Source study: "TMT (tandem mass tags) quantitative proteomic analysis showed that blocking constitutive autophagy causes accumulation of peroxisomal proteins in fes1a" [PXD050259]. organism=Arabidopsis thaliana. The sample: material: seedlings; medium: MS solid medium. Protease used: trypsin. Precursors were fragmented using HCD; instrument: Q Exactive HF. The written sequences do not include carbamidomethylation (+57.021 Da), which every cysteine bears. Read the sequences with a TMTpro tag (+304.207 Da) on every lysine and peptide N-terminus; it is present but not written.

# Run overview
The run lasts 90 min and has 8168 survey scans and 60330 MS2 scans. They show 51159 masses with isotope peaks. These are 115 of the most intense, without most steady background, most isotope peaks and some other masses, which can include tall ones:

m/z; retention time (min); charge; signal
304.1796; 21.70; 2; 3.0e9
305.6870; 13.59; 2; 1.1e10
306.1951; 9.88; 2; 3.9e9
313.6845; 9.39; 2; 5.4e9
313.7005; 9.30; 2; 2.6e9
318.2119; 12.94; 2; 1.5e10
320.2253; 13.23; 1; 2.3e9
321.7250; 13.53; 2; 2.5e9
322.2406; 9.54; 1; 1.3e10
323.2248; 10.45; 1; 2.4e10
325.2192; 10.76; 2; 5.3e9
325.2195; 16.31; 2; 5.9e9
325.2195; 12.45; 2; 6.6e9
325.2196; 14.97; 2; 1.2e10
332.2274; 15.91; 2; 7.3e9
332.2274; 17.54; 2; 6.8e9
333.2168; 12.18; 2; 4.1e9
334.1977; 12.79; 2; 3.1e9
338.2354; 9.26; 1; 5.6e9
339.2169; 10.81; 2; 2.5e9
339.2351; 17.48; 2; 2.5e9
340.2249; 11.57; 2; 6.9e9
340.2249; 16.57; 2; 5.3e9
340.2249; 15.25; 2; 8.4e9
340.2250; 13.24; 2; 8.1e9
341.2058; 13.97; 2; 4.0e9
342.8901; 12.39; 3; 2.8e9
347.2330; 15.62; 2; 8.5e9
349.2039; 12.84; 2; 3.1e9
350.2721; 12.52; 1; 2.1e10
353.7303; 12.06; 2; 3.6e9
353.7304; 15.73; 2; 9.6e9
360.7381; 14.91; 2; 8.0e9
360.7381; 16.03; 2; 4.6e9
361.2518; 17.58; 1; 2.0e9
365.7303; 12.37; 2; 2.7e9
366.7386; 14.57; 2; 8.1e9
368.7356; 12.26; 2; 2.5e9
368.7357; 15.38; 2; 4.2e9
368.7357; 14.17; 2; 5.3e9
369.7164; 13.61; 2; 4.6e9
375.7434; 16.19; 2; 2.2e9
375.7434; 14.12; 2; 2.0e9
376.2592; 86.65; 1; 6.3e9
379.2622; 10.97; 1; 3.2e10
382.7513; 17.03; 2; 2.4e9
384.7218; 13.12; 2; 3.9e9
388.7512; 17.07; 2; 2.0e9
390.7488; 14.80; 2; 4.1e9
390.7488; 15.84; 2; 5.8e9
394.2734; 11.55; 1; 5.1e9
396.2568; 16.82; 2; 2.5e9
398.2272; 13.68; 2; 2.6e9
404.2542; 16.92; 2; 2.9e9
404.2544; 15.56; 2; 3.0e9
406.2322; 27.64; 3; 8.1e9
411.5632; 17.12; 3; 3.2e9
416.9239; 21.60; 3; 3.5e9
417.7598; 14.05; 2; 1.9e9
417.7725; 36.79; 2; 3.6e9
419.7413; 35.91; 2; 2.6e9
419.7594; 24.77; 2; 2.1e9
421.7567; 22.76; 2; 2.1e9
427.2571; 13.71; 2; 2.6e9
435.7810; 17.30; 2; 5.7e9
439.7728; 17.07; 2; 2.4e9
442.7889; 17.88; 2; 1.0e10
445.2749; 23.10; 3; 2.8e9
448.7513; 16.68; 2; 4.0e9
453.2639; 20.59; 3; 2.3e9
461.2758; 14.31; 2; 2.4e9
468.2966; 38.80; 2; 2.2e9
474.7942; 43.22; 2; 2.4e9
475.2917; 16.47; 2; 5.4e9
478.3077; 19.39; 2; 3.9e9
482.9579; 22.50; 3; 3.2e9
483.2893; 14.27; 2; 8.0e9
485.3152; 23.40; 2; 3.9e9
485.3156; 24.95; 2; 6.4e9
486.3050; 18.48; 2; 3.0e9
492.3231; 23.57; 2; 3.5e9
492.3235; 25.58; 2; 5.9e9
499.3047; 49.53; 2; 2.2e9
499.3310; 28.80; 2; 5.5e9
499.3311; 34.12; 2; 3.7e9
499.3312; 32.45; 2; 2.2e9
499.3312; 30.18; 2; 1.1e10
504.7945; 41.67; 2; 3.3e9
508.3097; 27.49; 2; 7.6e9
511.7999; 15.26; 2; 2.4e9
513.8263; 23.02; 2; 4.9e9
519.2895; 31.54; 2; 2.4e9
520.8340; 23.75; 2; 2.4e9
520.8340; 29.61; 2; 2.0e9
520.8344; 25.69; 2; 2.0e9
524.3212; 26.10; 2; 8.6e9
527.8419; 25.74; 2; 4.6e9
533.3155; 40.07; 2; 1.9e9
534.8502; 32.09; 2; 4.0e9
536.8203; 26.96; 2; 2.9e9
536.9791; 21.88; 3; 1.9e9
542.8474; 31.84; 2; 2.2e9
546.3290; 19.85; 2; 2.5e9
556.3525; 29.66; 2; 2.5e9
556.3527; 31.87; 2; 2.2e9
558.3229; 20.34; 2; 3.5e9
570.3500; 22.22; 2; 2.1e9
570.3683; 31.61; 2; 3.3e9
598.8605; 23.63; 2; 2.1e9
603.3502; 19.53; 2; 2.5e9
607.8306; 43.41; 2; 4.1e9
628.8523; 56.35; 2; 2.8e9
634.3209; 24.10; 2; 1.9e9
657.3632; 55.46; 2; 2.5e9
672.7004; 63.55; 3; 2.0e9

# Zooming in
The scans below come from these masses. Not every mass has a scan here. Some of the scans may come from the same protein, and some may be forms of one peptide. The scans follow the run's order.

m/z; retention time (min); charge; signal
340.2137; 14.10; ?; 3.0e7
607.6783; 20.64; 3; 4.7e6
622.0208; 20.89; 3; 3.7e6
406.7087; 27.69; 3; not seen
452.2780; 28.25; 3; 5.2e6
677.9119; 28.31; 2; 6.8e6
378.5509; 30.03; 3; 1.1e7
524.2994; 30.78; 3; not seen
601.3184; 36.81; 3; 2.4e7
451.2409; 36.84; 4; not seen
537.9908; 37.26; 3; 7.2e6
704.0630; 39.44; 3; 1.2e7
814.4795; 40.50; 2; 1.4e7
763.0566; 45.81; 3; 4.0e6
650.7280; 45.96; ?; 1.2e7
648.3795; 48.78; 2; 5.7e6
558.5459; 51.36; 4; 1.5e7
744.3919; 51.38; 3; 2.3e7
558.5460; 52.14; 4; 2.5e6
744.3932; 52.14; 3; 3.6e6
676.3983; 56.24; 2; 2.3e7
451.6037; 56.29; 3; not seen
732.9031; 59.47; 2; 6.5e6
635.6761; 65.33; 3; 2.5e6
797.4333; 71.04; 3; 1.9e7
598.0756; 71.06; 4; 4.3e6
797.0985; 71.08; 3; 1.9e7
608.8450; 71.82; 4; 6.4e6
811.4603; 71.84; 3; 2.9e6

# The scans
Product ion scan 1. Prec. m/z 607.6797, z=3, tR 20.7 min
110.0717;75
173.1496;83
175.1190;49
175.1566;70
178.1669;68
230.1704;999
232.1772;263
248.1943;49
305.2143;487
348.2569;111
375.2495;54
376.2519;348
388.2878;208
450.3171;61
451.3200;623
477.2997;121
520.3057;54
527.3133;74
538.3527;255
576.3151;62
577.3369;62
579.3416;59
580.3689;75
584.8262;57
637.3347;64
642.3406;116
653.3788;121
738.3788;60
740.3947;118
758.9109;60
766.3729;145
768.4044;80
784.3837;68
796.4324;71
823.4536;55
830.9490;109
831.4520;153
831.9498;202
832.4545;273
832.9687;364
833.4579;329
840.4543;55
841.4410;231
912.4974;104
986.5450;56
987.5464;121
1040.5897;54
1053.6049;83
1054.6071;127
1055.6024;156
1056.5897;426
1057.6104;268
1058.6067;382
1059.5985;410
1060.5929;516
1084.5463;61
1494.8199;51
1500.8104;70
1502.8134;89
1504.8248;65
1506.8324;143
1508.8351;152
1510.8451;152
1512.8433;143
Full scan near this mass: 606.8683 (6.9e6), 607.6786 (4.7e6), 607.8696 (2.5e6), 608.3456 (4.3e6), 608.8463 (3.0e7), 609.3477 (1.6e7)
Annotation: y1 +K (451.32), y2 +S (538.35), y3 +D (653.38), y4 +D (768.40), b4²⁺ (527.31), b5²⁺ +D (584.83), b6²⁺ +D (642.34), b5-NH3²⁺ (576.32), intact tag (305.21)
Call: KSNDDDSK, very likely
From: Protein IQ-DOMAIN 2 (IQD2, Q93ZH7)

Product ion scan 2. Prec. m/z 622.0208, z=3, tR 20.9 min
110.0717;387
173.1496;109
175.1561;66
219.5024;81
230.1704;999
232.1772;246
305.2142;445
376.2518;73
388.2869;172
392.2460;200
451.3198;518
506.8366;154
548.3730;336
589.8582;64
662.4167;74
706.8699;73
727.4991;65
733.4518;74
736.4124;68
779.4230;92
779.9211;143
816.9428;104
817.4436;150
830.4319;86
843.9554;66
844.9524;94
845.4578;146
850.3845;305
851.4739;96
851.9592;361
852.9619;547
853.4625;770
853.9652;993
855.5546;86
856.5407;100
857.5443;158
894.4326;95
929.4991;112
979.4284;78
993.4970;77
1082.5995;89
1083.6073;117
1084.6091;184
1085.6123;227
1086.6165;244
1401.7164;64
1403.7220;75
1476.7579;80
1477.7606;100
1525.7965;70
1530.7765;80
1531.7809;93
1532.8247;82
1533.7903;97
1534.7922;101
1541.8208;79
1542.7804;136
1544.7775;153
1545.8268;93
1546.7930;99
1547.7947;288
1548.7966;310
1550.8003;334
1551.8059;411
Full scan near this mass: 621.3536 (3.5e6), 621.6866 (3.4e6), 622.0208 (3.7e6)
Annotation: y1 +K (451.32), y3²⁺ +EK (506.84), b1 +S (392.25), b7 (850.38), b8 +E (979.43), intact tag (305.21)
Call: SGGDGGDEKK via the M+2 peak, toss-up
From: Nucleolin 1 (NUCL1, Q9FVQ1), if the peptide is right

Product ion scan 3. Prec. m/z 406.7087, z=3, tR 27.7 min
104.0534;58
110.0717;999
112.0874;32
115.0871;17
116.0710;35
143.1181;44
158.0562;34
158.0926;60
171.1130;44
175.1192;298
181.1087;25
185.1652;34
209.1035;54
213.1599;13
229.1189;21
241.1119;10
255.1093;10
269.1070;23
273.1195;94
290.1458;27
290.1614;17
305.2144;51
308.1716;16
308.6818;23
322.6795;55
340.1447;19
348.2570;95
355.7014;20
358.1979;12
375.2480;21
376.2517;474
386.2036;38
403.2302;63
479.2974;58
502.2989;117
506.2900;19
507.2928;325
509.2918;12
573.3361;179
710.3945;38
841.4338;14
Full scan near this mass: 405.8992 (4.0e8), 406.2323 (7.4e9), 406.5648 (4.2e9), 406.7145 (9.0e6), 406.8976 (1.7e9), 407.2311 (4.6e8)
Annotation: -
Call: no reliable match
A peptide near this m/z would explain some peaks: AMHAVIDR (3+, m/z 406.23): y1 (175.12), y2 (290.15), y3 (403.23), y4 (502.30), b2 (507.29), y5 (573.34), y6 (710.39), y7 (841.43)

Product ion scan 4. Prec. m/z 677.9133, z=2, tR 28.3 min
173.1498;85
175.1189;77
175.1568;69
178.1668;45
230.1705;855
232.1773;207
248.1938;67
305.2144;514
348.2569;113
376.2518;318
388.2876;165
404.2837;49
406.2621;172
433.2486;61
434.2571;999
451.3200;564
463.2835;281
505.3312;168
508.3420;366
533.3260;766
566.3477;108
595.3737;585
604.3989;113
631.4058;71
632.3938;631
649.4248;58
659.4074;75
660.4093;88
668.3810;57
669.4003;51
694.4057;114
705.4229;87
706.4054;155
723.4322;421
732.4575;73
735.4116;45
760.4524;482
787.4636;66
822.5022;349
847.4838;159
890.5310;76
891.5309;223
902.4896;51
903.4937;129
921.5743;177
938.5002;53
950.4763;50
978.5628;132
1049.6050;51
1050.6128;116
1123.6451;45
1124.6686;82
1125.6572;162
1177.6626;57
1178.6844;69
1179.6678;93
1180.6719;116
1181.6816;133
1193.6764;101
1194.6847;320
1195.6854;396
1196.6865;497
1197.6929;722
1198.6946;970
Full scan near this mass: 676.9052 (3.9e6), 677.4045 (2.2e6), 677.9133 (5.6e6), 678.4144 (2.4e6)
Annotation: y1 +K (451.32), y2 +G (508.34), y3 +S (595.37), y4 +Q (723.43), y5 +V (822.50), y6 +V (921.57), b1 +E (434.26), b2 +V (533.33), b3 +V (632.39), b4 +Q (760.45), b5 +S (847.48), y4-H2O (705.42), y4-NH3 (706.41), a1 (406.26), a2 (505.33), a3 (604.40), a4 (732.46), prec-NH3²⁺ (669.40), intact tag (305.21)
Call: EVVQSGK, near certain
From: HSP20-like chaperones superfamily protein (At5g20970, F4K6X6)

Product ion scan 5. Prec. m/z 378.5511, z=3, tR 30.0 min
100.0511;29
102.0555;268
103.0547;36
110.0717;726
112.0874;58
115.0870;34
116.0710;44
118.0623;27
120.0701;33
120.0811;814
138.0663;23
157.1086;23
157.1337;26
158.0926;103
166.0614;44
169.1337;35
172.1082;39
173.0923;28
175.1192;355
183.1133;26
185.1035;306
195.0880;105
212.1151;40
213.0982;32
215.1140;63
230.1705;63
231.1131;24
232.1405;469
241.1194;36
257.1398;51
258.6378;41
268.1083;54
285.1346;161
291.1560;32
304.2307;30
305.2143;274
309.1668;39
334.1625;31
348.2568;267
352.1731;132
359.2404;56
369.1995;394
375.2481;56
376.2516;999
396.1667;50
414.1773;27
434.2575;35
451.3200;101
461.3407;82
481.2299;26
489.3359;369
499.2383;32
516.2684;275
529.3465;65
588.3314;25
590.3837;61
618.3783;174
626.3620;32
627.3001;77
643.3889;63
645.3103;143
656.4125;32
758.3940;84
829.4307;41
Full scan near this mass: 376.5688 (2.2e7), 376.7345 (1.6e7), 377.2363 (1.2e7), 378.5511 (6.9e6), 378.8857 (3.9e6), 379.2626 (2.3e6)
Annotation: y1 +R (175.12), y2 +G (232.14), y3 +H (369.20), y3²⁺ (185.10), y4 +F (516.27), y4²⁺ (258.64), y5 +E (645.31), y6 +L (758.39), b1 +A (376.25), b2 +L (489.34), b3 +E (618.38), y1-H2O (157.11), y1-NH3 (158.09), y2-NH3 (215.11), y3-NH3 (352.17), y4-NH3 (499.24), y5-H2O (627.30), a1 (348.26), a2 (461.34), a3 (590.38), int. HG (195.09), int. FH-CO (257.14), int. FH (285.13), int. EFH-H2O (396.17), int. EFH (414.18), imm. E (102.06), imm. H (110.07), imm. R-NH3 (112.09), imm. F (120.08), intact tag (305.21)
Call: ALEFHGR, near certain
From: Nucleolin 1 (NUCL1, Q9FVQ1)

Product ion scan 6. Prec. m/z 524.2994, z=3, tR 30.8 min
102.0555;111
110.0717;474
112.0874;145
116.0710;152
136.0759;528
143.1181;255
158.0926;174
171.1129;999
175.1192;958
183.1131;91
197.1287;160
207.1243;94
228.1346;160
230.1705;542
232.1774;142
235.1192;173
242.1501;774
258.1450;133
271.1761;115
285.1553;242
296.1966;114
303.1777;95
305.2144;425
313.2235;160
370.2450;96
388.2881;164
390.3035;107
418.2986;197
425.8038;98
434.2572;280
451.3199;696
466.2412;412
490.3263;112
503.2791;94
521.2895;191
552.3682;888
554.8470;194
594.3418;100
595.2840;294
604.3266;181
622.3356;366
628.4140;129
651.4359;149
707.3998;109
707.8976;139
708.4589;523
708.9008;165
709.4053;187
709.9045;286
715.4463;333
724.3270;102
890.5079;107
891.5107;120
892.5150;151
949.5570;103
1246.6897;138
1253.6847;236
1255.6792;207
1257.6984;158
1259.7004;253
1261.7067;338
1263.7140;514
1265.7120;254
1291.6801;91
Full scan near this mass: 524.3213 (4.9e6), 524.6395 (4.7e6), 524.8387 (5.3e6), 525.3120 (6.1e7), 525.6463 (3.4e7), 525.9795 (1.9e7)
Annotation: y1 +R (175.12), y6 (628.41), y7 +S (715.45), y9 +PH (949.56), b1 +E (434.26), b2 +S (521.29), b3 +T (622.34), y1-NH3 (158.09), y2-NH3 (271.18), b2-H2O (503.28), b3-H2O (604.33), a3 (594.34), int. SAV (258.15), imm. E (102.06), imm. H (110.07), imm. R-NH3 (112.09), intact tag (305.21)
Call: ESTPHSAVVALR, near certain
From: Exocyst complex component SEC5A (SEC5A, Q8S3U9)

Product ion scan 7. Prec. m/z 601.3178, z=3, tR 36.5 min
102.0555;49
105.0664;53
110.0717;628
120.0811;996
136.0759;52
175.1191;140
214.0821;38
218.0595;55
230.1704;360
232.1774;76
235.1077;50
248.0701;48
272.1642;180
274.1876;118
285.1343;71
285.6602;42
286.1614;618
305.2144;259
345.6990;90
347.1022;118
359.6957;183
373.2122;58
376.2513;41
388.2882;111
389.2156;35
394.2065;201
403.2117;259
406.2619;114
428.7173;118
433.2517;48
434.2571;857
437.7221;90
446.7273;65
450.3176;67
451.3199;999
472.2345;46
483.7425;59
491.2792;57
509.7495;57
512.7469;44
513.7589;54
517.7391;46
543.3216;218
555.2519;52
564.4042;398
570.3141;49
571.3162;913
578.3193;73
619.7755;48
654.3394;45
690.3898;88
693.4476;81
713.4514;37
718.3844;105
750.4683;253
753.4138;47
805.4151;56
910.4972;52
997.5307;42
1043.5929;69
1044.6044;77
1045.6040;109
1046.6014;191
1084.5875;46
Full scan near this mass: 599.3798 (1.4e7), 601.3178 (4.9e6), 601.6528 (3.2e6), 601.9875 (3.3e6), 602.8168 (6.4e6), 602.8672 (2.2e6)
Annotation: y1 +K (451.32), y2 +I (564.40), y3 +E (693.45), y4 +G (750.47), y5 +C (910.50), y6 +S (997.53), b1 +E (434.26), b2 +H (571.32), b2²⁺ (286.16), b3 +F (718.38), b3²⁺ (359.70), b4 +S (805.42), b4²⁺ (403.21), b5²⁺ +S (446.73), b7²⁺ +CG (555.25), b8²⁺ +E (619.78), b4-H2O²⁺ (394.21), b5-H2O²⁺ (437.72), b6-H2O²⁺ (517.74), a1 (406.26), a2 (543.32), a3 (690.39), int. CG (218.06), int. FS (235.11), int. SC (248.07), int. HF (285.13), int. CGE (347.10), imm. E (102.06), imm. H (110.07), imm. F (120.08), intact tag (305.21)
Call: EHFSSCGEIK, near certain
From: Nucleolin 1 (NUCL1, Q9FVQ1)

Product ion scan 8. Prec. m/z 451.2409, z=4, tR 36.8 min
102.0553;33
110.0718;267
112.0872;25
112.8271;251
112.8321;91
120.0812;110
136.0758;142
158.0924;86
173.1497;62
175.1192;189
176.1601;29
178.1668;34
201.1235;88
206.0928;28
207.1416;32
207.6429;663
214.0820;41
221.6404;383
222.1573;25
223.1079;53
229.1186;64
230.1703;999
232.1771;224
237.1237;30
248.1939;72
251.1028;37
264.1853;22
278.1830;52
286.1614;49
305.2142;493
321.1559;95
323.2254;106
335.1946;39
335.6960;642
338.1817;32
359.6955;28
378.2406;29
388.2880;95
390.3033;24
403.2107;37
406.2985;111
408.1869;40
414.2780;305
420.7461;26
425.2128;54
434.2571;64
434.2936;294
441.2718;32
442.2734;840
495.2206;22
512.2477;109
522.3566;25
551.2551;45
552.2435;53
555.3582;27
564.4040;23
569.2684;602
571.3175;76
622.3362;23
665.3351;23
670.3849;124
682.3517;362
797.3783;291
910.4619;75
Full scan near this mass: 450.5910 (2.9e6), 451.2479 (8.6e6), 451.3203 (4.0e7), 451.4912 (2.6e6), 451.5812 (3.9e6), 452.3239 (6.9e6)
The same neutral mass as scan 7, in a different charge state and at about the same time. The peaks in common include that scan's b1, b2, b2²⁺, b3²⁺, b4²⁺ and y2.
Annotation: y2 +IK (564.40), b1 +E (434.26), b2 +H (571.32), b2²⁺ (286.16), b3²⁺ +F (359.70), b4²⁺ +S (403.21), y1-NH3 (434.29), imm. E (102.06), imm. H (110.07), imm. F (120.08), intact tag (305.21)
Call: EHFSSCGEIK, very likely
From: Nucleolin 1 (NUCL1, Q9FVQ1)
Probably mixed in: HLDIGSSYR (3+, m/z 451.25): y1 (175.12), y2 (338.18), y3 (425.21), y4 (512.25), b2 (555.36), y5 (569.27), b3 (670.38), y6 (682.35), y7 (797.38), y8 (910.46)

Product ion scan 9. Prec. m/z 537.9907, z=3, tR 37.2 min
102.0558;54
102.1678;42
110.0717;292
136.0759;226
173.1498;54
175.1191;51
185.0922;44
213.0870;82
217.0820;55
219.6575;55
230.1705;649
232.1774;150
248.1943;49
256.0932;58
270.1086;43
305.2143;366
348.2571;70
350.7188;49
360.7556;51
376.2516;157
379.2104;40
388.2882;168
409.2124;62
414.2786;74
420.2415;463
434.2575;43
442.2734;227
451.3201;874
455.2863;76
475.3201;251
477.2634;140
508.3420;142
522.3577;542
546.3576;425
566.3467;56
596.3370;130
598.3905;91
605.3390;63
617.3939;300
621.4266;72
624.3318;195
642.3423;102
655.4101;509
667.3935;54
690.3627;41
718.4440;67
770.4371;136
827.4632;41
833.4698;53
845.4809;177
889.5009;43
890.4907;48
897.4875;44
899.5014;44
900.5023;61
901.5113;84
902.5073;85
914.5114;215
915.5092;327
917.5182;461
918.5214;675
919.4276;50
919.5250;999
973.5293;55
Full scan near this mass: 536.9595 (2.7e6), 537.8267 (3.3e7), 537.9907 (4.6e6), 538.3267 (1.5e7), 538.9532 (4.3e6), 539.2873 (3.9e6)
Annotation: y1 +K (451.32), y2 +A (522.36), y3 +V (621.43), b1 +A (376.25), b2 +V (475.32), b3 +A (546.36), b4 +A (617.39), b5 +T (718.44), b6 +N(+0.98) (833.47), b7 +G (890.49), b8-H2O (973.53), a1 (348.26), intact tag (305.21)
Call: AVAATN(+0.98)GTVAK, very likely
From: Nucleolin 1 (NUCL1, Q9FVQ1)

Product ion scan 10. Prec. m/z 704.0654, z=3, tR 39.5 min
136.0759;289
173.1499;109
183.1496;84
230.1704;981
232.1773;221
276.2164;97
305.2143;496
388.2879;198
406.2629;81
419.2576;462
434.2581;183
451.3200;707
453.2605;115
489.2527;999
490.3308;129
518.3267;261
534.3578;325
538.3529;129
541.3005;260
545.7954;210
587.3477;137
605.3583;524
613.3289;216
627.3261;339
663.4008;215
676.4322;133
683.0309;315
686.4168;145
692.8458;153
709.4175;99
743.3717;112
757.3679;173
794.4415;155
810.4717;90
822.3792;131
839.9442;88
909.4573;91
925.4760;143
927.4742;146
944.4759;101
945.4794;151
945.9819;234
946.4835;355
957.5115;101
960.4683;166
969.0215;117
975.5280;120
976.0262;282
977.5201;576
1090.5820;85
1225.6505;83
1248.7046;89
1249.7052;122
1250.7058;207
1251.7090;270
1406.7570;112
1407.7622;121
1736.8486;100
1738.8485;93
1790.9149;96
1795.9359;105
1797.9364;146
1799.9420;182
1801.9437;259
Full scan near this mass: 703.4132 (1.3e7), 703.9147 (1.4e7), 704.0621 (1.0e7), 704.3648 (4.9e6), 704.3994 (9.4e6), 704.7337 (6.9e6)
Annotation: y1 +K (451.32), y2 +S (538.35), y4 +GN (709.42), y5 +T (810.47), y7²⁺ +RD (541.30), y10 +PID (1406.76), b1 +N (419.26), b2 +V (518.33), b3 +S (605.36), b3-H2O (587.35), b4-H2O (686.42), a2 (490.33), intact tag (305.21), y10+i (1407.76)
Call: NVSVPIDRDTGNSK, near certain
From: Nucleolin 1 (NUCL1, Q9FVQ1)

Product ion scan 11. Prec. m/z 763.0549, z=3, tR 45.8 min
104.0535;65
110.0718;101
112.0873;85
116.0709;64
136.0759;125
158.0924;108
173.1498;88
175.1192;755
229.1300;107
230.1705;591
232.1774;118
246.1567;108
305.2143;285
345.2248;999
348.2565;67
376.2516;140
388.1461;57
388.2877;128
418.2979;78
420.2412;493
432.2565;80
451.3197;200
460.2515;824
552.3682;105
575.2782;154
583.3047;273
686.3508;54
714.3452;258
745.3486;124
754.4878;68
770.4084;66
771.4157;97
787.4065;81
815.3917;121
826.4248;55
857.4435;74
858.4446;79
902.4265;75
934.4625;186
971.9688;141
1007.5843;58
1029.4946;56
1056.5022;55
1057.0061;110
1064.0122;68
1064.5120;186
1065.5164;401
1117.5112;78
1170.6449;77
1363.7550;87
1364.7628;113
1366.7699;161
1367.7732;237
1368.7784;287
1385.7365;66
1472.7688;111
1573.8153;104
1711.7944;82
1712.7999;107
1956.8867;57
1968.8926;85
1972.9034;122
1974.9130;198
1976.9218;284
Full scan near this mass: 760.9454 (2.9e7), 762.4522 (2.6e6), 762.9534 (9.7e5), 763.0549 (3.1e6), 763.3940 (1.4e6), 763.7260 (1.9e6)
Annotation: y1 +R (175.12), y2 +A (246.16), y3 +V (345.22), y4 +D (460.25), y5 +D (575.28), y6 +K (1007.58), y7 +Y (1170.64), y9 +SQ (1385.74), y10 +S (1472.77), y11 +T (1573.82), y11²⁺ (787.41), y13²⁺ +YM (934.46), b1 +D (420.24), b2 +Y (583.30), b3 +M (714.35), b4 +T (815.39), b5 +S (902.43), b7 +SQ (1117.51), b11²⁺ (971.97), y1-NH3 (158.09), y2-NH3 (229.13), a3 (686.35), int. YKDD (826.42), imm. M (104.05), imm. R-NH3 (112.09), imm. Y (136.08), intact tag (305.21)
Call: DYMTSSQYKDDVAR, near certain
From: hypothetical protein (AXX17_At1g03340, A0A178WEF3)

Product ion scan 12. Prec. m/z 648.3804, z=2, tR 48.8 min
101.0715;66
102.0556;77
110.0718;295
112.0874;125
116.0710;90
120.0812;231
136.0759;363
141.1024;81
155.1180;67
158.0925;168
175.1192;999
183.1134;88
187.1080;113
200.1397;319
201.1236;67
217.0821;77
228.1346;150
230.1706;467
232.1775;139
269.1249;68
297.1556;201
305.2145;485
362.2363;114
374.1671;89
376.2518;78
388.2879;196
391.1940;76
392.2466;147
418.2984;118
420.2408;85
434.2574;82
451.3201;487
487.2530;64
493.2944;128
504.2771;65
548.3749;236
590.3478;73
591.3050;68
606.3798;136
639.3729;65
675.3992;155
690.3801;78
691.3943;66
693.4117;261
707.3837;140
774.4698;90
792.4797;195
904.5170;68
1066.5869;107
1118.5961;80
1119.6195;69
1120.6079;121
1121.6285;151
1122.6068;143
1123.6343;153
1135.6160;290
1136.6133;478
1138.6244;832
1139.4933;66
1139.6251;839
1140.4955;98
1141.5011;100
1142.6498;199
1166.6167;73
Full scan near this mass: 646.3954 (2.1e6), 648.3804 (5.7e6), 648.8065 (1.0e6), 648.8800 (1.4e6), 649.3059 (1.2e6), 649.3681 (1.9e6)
Annotation: y1 +R (175.12), y3 +SE (391.19), y4 +L (504.28), y6 +SV (690.38), y8 +TI (904.52), b1 +S (392.25), b2 +T (493.29), b3 +I (606.38), b4 +S (693.41), b5 +V (792.48), b8 +LSE (1121.63), y1-NH3 (158.09), y3-NH3 (374.17), y4-NH3 (487.25), b4-H2O (675.40), b5-H2O (774.47), prec-H2O²⁺ (639.37), imm. E (102.06), imm. R-NH3 (112.09), intact tag (305.21)
Call: STISVLSER, near certain
From: Protein IQ-DOMAIN 2 (IQD2, Q93ZH7)

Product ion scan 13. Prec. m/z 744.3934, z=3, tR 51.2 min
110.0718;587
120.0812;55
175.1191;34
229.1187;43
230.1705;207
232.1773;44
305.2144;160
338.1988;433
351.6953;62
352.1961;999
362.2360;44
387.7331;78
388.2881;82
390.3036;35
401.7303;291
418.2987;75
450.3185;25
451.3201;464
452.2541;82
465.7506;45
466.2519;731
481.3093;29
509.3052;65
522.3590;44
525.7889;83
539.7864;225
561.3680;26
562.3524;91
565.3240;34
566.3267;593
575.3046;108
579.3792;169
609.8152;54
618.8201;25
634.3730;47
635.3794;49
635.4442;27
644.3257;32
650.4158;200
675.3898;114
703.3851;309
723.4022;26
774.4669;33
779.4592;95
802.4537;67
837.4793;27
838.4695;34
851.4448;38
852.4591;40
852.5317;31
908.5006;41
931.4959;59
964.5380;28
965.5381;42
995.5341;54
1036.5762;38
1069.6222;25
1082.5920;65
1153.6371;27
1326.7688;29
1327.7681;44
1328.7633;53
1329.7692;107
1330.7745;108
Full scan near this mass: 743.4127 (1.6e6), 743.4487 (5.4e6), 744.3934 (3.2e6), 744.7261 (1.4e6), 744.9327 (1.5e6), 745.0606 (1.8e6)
Annotation: y1 +K (451.32), y2 +Q (579.38), y3 +A (650.42), y4 +E (779.46), y5 +E (908.50), y6 +S (995.53), b1 +G (362.24), b2 +F (509.31), b3 +G (566.33), b4 +H (703.39), b4²⁺ (352.20), b5 +V (802.45), b5²⁺ (401.73), b6 +E (931.50), b6²⁺ (466.25), b7²⁺ +F (539.79), b8²⁺ +A (575.30), b9²⁺ +S (618.82), y2-H2O (561.37), y2-NH3 (562.35), b9-H2O²⁺ (609.82), a2 (481.31), a4 (675.39), int. VE (229.12), imm. H (110.07), imm. F (120.08), intact tag (305.21)
Call: GFGHVEFASSEEAQK, near certain
From: Nucleolin 1 (NUCL1, Q9FVQ1)

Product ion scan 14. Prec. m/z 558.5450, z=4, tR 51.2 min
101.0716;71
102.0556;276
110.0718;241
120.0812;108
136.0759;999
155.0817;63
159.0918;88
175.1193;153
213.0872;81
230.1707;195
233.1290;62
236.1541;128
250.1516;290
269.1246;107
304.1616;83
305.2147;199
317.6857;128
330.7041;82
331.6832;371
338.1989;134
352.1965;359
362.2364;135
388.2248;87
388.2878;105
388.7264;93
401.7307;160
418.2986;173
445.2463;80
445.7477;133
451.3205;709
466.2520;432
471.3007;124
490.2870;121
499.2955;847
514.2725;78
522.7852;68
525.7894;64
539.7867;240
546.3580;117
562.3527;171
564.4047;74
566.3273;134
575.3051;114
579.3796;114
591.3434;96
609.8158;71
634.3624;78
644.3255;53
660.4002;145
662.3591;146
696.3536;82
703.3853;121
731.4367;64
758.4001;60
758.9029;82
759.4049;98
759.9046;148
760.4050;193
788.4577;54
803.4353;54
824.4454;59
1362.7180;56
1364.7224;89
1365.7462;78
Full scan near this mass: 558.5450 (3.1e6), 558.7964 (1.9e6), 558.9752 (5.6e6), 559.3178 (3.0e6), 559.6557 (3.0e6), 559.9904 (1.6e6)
The same neutral mass as scan 13, in a different charge state and at about the same time. Shared peaks include scan 13's b4, b4²⁺, b5²⁺, b6²⁺, b7²⁺, b8²⁺, y1 and y2.
Annotation: y1 +K (451.32), y2 +Q (579.38), b1 +G (362.24), b3 +FG (566.33), b4 +H (703.39), b4²⁺ (352.20), b5²⁺ +V (401.73), b6²⁺ +E (466.25), b7²⁺ +F (539.79), b8²⁺ +A (575.31), y2-NH3 (562.35), y5-H2O²⁺ (445.75), b9-H2O²⁺ (609.82), imm. Q (101.07), imm. E (102.06), imm. H (110.07), imm. F (120.08), intact tag (305.21)
Call: GFGHVEFASSEEAQK, near certain
From: Nucleolin 1 (NUCL1, Q9FVQ1)

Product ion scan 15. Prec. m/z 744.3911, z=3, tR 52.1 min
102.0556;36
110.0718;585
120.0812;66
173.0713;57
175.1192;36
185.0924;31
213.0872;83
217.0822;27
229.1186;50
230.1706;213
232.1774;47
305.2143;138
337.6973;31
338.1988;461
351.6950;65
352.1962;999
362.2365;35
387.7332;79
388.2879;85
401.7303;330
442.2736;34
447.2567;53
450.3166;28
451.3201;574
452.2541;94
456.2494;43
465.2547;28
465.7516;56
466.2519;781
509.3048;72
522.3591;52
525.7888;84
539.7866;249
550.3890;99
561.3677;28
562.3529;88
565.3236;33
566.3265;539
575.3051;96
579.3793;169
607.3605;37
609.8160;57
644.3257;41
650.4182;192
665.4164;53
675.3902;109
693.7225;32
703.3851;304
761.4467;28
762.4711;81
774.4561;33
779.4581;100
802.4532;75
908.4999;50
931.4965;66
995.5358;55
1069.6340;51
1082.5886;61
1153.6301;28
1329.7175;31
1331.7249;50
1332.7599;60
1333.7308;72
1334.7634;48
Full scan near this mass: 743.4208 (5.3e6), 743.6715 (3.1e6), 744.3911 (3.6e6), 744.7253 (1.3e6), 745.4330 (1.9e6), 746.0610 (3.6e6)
The same neutral mass as scan 14, in a different charge state. The peaks in common include scan 14's b4, b4²⁺, b5²⁺, b6²⁺, b7²⁺, b8²⁺, y1 and y2.
Annotation: y1 +K (451.32), y2 +Q (579.38), y3 +A (650.42), y4 +E (779.46), y5 +E (908.50), y6 +S (995.54), b1 +G (362.24), b2 +F (509.30), b3 +G (566.33), b4 +H (703.39), b4²⁺ (352.20), b5 +V (802.45), b5²⁺ (401.73), b6 +E (931.50), b6²⁺ (466.25), b7²⁺ +F (539.79), b8²⁺ +A (575.31), y2-H2O (561.37), y2-NH3 (562.35), y4-H2O (761.45), b9-H2O²⁺ (609.82), a4 (675.39), a5 (774.46), int. SE (217.08), int. VE (229.12), imm. E (102.06), imm. H (110.07), imm. F (120.08), intact tag (305.21)
Call: GFGHVEFASSEEAQK, near certain
From: Nucleolin 1 (NUCL1, Q9FVQ1)

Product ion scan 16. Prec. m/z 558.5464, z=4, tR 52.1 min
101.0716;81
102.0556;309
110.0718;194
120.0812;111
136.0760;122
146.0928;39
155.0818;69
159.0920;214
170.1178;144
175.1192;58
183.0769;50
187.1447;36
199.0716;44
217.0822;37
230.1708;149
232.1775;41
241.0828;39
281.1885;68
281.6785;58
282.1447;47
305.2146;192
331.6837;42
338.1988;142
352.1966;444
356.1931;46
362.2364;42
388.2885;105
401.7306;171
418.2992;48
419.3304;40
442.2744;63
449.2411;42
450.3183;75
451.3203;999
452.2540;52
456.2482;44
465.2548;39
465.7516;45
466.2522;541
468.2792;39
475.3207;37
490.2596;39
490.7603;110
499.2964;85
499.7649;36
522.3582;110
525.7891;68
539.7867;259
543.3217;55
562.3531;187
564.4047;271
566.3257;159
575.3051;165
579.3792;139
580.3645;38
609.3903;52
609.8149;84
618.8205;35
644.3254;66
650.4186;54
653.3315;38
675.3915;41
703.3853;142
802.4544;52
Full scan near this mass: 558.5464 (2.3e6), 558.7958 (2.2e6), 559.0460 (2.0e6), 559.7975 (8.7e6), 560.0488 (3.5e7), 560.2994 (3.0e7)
Same neutral mass as scan 13, in a different charge state. Shared peaks include that scan's b5²⁺, b6²⁺, b7²⁺, b8²⁺, b9²⁺, y1, y2 and y3.
Annotation: y1 +K (451.32), y2 +Q (579.38), y3 +A (650.42), b1 +G (362.24), b3 +FG (566.33), b4 +H (703.39), b4²⁺ (352.20), b5 +V (802.45), b5²⁺ (401.73), b6²⁺ +E (466.25), b7²⁺ +F (539.79), b8²⁺ +A (575.31), b9²⁺ +S (618.82), y2-NH3 (562.35), y2-NH3²⁺ (281.68), b9-H2O²⁺ (609.81), b10-H2O²⁺ (653.33), a4 (675.39), int. SE-H2O (199.07), int. SE (217.08), imm. Q (101.07), imm. E (102.06), imm. H (110.07), imm. F (120.08), intact tag (305.21)
Call: GFGHVEFASSEEAQK, near certain
From: Nucleolin 1 (NUCL1, Q9FVQ1)

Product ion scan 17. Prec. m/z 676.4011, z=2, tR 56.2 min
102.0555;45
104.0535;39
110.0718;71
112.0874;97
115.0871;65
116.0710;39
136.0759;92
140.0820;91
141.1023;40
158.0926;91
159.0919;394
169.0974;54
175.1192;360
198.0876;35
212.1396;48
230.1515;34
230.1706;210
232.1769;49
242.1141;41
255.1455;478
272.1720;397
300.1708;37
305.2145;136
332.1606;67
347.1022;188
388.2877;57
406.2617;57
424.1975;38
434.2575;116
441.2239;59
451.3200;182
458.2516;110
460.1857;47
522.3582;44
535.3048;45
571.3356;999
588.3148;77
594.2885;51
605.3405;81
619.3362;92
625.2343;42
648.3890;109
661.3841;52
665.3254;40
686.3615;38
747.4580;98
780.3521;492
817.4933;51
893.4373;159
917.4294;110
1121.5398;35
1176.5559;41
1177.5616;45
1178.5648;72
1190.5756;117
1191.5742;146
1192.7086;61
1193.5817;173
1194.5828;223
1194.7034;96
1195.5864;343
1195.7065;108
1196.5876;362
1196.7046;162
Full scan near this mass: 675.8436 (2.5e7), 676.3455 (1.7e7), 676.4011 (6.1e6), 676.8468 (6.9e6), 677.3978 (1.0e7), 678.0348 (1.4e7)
Annotation: y1 +R (175.12), y5 (605.34), y7 +LV (817.49), b1 +T (406.26), b2 +E (535.30), b3 +L (648.39), b4 +V (747.46), y1-NH3 (158.09), y5-NH3 (588.31), imm. E (102.06), imm. R-NH3 (112.09), imm. Y (136.08), intact tag (305.21)
Call: TELVPAYVR, very likely
From: Serine/threonine-protein phosphatase 2A 65 kDa regulatory subunit A beta isoform (PP2AA2, Q38950)

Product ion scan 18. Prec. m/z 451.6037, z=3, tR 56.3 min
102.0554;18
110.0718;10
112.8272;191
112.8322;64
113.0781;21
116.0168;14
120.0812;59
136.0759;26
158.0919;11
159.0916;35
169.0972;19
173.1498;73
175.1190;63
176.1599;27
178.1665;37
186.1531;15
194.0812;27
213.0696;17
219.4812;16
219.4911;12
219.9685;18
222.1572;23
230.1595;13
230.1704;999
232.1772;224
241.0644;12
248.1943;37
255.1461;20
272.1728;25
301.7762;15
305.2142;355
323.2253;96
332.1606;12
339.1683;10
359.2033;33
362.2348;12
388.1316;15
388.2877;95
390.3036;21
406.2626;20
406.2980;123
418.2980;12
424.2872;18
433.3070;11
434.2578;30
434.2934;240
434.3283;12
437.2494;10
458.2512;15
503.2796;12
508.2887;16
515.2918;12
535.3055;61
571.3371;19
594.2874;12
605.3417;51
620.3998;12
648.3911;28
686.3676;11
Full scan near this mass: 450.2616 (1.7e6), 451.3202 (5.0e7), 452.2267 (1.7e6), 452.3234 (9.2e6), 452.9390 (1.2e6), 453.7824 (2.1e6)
Annotation: y1 +R (175.12), y3 +YV (437.25), y4 +A (508.29), y5 +P (605.34), b1 +T (406.26), b2 +E (535.31), b3 +L (648.39), y1-NH3 (158.09), a3 (620.40), imm. E (102.06), imm. Y (136.08), intact tag (305.21)
Call: TELVPAYVR via the M+1 peak, very likely
From: Serine/threonine-protein phosphatase 2A 65 kDa regulatory subunit A beta isoform (PP2AA2, Q38950)

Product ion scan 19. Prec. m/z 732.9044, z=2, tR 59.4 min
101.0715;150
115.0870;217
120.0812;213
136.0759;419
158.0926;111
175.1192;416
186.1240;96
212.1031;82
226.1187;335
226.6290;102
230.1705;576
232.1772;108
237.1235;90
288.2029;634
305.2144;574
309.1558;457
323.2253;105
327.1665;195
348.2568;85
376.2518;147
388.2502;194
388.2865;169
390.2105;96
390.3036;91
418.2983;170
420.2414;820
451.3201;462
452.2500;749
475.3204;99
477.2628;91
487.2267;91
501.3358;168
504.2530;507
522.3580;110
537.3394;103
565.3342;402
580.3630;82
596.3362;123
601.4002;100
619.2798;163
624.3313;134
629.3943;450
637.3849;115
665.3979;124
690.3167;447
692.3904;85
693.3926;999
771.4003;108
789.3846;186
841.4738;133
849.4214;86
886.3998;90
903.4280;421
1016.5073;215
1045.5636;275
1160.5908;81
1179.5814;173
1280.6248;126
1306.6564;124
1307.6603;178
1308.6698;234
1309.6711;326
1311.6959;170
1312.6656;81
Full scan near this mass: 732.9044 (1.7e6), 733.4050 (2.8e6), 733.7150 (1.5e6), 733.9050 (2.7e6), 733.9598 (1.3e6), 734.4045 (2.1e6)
Annotation: y1 +K (451.32), y2 +E (580.36), y3 +G (637.38), y5 +FG (841.47), y7 +GF (1045.56), b1 +N(+0.98) (420.24), b2 +G (477.26), b3 +F (624.33), b4 +F (771.40), a3 (596.34), imm. F (120.08), intact tag (305.21)
Call: N(+0.98)GFFGGEK, near certain
From: hypothetical protein (AXX17_At1g03340, A0A178WEF3)

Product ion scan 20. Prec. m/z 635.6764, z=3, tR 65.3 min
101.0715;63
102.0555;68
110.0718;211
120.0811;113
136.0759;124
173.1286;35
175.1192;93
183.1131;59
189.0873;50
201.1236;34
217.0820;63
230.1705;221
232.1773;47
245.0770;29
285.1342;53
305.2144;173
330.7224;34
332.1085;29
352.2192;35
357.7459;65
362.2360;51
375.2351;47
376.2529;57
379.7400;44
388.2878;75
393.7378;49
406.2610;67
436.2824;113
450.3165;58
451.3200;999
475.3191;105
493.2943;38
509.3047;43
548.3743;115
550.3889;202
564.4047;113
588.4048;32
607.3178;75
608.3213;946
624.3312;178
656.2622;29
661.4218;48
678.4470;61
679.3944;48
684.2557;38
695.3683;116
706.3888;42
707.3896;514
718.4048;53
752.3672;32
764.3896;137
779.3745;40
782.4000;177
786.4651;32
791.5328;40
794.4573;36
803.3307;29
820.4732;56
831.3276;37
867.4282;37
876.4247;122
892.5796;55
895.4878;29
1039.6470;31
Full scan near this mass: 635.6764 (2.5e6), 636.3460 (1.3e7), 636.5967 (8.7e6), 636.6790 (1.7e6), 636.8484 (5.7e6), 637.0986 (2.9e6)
Annotation: y1 +K (451.32), y2 +I (564.40), y4 +DD (794.46), b1 +G (362.24), b2 +F (509.30), b3 +D (624.33), b4 +A (695.37), b5 +S (782.40), b6 +L (895.49), y3-H2O (661.42), b5-H2O (764.39), int. SED (332.11), imm. E (102.06), imm. F (120.08), intact tag (305.21)
Call: GFDASLSEDDIK, near certain
From: Nucleolin 1 (NUCL1, Q9FVQ1)
Probably mixed in: TSDVIGSDEGTHFTLQVK (4+, m/z 636.35): b2 (493.29), y2 (550.39), b3 (608.32), y3 (678.45), b4 (707.39), y4 (791.53), b5 (820.47), y5 (892.58), y6 (1039.65)

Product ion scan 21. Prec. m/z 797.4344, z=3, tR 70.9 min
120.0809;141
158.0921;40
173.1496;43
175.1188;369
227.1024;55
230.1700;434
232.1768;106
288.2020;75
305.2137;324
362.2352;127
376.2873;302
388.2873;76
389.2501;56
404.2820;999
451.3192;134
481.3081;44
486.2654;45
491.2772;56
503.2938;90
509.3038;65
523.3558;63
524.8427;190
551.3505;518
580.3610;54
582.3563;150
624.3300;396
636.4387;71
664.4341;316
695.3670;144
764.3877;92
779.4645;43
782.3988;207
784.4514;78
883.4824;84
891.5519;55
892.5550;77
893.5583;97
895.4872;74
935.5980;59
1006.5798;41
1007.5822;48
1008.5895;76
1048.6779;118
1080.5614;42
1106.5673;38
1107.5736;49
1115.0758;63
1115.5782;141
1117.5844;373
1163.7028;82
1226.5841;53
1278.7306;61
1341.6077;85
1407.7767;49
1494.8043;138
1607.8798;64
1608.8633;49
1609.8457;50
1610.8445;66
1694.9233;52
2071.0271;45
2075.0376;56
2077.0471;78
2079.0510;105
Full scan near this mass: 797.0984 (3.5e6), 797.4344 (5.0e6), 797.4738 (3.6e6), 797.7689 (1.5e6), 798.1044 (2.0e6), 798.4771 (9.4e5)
Annotation: y1 +R (175.12), y2 +L (288.20), y3 +T (389.25), y4 +N (503.29), y5 +K (935.60), y6 +I (1048.68), y6²⁺ (524.84), y7 +D (1163.70), y7²⁺ (582.36), y8 +D (1278.73), y9 +E (1407.78), y10 +S (1494.80), y11 +L (1607.88), y12 +S (1694.92), y13²⁺ +A (883.48), b1 +G (362.24), b2 +F (509.30), b3 +D (624.33), b4 +A (695.37), b5 +S (782.40), b6 +L (895.49), b9 +SED (1226.58), b10 +D (1341.61), y1-NH3 (158.09), y4-NH3 (486.27), b5-H2O (764.39), a2 (481.31), imm. F (120.08), intact tag (305.21)
Call: GFDASLSEDDIKNTLR via the M+1 peak, near certain
From: Nucleolin 1 (NUCL1, Q9FVQ1)

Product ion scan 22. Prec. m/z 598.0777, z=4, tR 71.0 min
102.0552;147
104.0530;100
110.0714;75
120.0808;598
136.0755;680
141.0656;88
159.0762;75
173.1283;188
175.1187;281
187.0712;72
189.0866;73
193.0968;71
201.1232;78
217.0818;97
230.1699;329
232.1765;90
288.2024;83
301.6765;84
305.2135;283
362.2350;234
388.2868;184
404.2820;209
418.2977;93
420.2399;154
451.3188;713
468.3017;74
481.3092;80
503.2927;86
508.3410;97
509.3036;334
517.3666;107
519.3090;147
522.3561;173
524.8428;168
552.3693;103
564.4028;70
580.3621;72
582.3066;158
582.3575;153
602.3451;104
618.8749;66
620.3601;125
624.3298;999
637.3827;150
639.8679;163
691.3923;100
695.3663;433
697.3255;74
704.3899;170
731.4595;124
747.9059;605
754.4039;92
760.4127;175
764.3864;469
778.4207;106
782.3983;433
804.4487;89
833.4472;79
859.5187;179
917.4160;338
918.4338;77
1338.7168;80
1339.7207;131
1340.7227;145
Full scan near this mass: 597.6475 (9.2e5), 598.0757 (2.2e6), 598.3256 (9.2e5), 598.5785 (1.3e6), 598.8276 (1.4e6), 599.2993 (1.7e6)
Relative to scan 20, this peptide measures about 484.27 Da heavier. Shared peaks include that scan's b1, b2, b3, b4 and b5.
Annotation: y1 +R (175.12), y2 +L (288.20), y4 +NT (503.29), y5²⁺ +K (468.30), y6²⁺ +I (524.84), y7²⁺ +D (582.36), y8²⁺ +D (639.87), y9²⁺ +E (704.39), y10²⁺ +S (747.91), y11²⁺ +L (804.45), b1 +G (362.24), b2 +F (509.30), b3 +D (624.33), b4 +A (695.37), b5 +S (782.40), b5-H2O (764.39), a2 (481.31), a5 (754.40), int. AS-H2O (141.07), int. AS (159.08), int. SL-CO (173.13), int. DA (187.07), int. SE-CO (189.09), int. SL (201.12), int. SE (217.08), imm. E (102.06), imm. F (120.08), intact tag (305.21)
Call: GFDASLSEDDIKNTLR, near certain
From: Nucleolin 1 (NUCL1, Q9FVQ1)

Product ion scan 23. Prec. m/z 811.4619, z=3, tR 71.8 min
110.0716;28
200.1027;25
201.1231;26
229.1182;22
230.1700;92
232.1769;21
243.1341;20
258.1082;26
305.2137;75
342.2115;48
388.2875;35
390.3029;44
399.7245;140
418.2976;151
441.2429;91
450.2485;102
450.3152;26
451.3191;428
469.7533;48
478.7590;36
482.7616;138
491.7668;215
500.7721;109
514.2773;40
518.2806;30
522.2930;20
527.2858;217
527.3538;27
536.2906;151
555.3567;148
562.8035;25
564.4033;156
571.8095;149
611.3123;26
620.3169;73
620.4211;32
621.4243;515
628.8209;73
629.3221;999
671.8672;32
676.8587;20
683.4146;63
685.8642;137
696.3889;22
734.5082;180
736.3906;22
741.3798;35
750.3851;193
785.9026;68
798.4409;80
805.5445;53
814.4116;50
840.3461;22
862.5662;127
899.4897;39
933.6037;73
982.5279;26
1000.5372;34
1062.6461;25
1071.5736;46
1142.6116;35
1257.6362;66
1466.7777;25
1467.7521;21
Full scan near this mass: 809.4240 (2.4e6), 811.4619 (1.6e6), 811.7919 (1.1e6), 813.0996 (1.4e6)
Annotation: y1 +K (451.32), y2 +L (564.40), y3 +G (621.42), y4 +L (734.51), y5 +A (805.54), y6 +G (862.57), y7 +A (933.60), y8 +E (1062.65), b1 +I (418.30), b2 +H (555.36), b3 +Q (683.41), b3²⁺ (342.21), b4 +D (798.44), b4²⁺ (399.72), b5 +T (899.49), b5²⁺ (450.25), b6 +T (1000.54), b6²⁺ (500.77), b7 +A (1071.57), b7²⁺ (536.29), b8 +A (1142.61), b8²⁺ (571.81), b9 +D (1257.64), b9²⁺ (629.32), b10²⁺ +L (685.86), b11²⁺ +E (750.39), b12²⁺ +A (785.90), b13²⁺ +G (814.41), b5-H2O²⁺ (441.24), b6-H2O (982.53), b6-H2O²⁺ (491.77), b7-H2O²⁺ (527.29), b8-H2O²⁺ (562.80), b9-H2O²⁺ (620.32), b10-H2O²⁺ (676.86), b11-H2O²⁺ (741.38), a1 (390.30), int. AGA (200.10), int. DL-CO (201.12), int. DL (229.12), int. LE (243.13), int. AAD (258.11), imm. H (110.07), intact tag (305.21)
Call: IHQDTTAADLEAGALGLK, near certain
From: Exocyst complex component SEC5A (SEC5A, Q8S3U9)

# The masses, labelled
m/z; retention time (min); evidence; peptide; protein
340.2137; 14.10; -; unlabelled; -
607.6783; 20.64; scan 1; KSNDDDSK; IQD2
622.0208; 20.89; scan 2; SGGDGGDEKK via the M+2 peak (uncertain); NUCL1, if the peptide is right
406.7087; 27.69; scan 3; unlabelled; -
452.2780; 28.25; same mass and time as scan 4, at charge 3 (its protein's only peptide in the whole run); EVVQSGK; HSP20-like chaperones superfamily protein (F4K6X6) (rests on one peptide)
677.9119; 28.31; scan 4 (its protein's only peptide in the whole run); EVVQSGK; HSP20-like chaperones superfamily protein (F4K6X6) (rests on one peptide)
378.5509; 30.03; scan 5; ALEFHGR; NUCL1
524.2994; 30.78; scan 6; ESTPHSAVVALR; SEC5A
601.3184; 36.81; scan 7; EHFSSCGEIK; NUCL1
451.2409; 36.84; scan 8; EHFSSCGEIK; NUCL1
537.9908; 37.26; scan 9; AVAATN(+0.98)GTVAK; NUCL1
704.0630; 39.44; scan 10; NVSVPIDRDTGNSK; NUCL1
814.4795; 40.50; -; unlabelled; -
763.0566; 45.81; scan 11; DYMTSSQYKDDVAR; hypothetical protein (A0A178WEF3)
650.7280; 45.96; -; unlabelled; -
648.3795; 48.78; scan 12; STISVLSER; IQD2
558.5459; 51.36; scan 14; GFGHVEFASSEEAQK; NUCL1
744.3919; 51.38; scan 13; GFGHVEFASSEEAQK; NUCL1
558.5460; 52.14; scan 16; GFGHVEFASSEEAQK; NUCL1
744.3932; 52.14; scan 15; GFGHVEFASSEEAQK; NUCL1
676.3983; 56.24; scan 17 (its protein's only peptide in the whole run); TELVPAYVR; PP2AA2 (rests on one peptide)
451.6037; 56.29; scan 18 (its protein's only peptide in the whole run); TELVPAYVR via the M+1 peak; PP2AA2 (rests on one peptide)
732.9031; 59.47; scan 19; N(+0.98)GFFGGEK; hypothetical protein (A0A178WEF3)
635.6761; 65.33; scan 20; GFDASLSEDDIK; NUCL1
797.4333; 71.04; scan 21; GFDASLSEDDIKNTLR via the M+1 peak; NUCL1
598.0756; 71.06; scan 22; GFDASLSEDDIKNTLR; NUCL1
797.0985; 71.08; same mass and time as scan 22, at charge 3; GFDASLSEDDIKNTLR; NUCL1
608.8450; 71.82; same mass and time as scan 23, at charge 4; IHQDTTAADLEAGALGLK; SEC5A
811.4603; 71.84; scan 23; IHQDTTAADLEAGALGLK; SEC5A

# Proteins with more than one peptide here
- Scans 1 and 12: 2 peptides of Protein IQ-DOMAIN 2 (IQD2, Q93ZH7). These scans cover residues 349-365 of its 461 residues.
- Scans 5, 7, 8, 9, 10, 13, 14, 15, 16, 20, 21 and 22: 7 peptides of Nucleolin 1 (NUCL1, Q9FVQ1). These scans cover residues 107-117, 339-360 and 407-446 of its 557 residues. Scan 2 may belong here too.
- Scans 6 and 23: 2 peptides of Exocyst complex component SEC5A (SEC5A, Q8S3U9). These scans cover residues 241-258 and 630-641 of its 1090 residues.
- Scans 11 and 19: 2 peptides of hypothetical protein (AXX17_At1g03340, A0A178WEF3). These scans cover residues 83-96 and 139-146 of its 271 residues.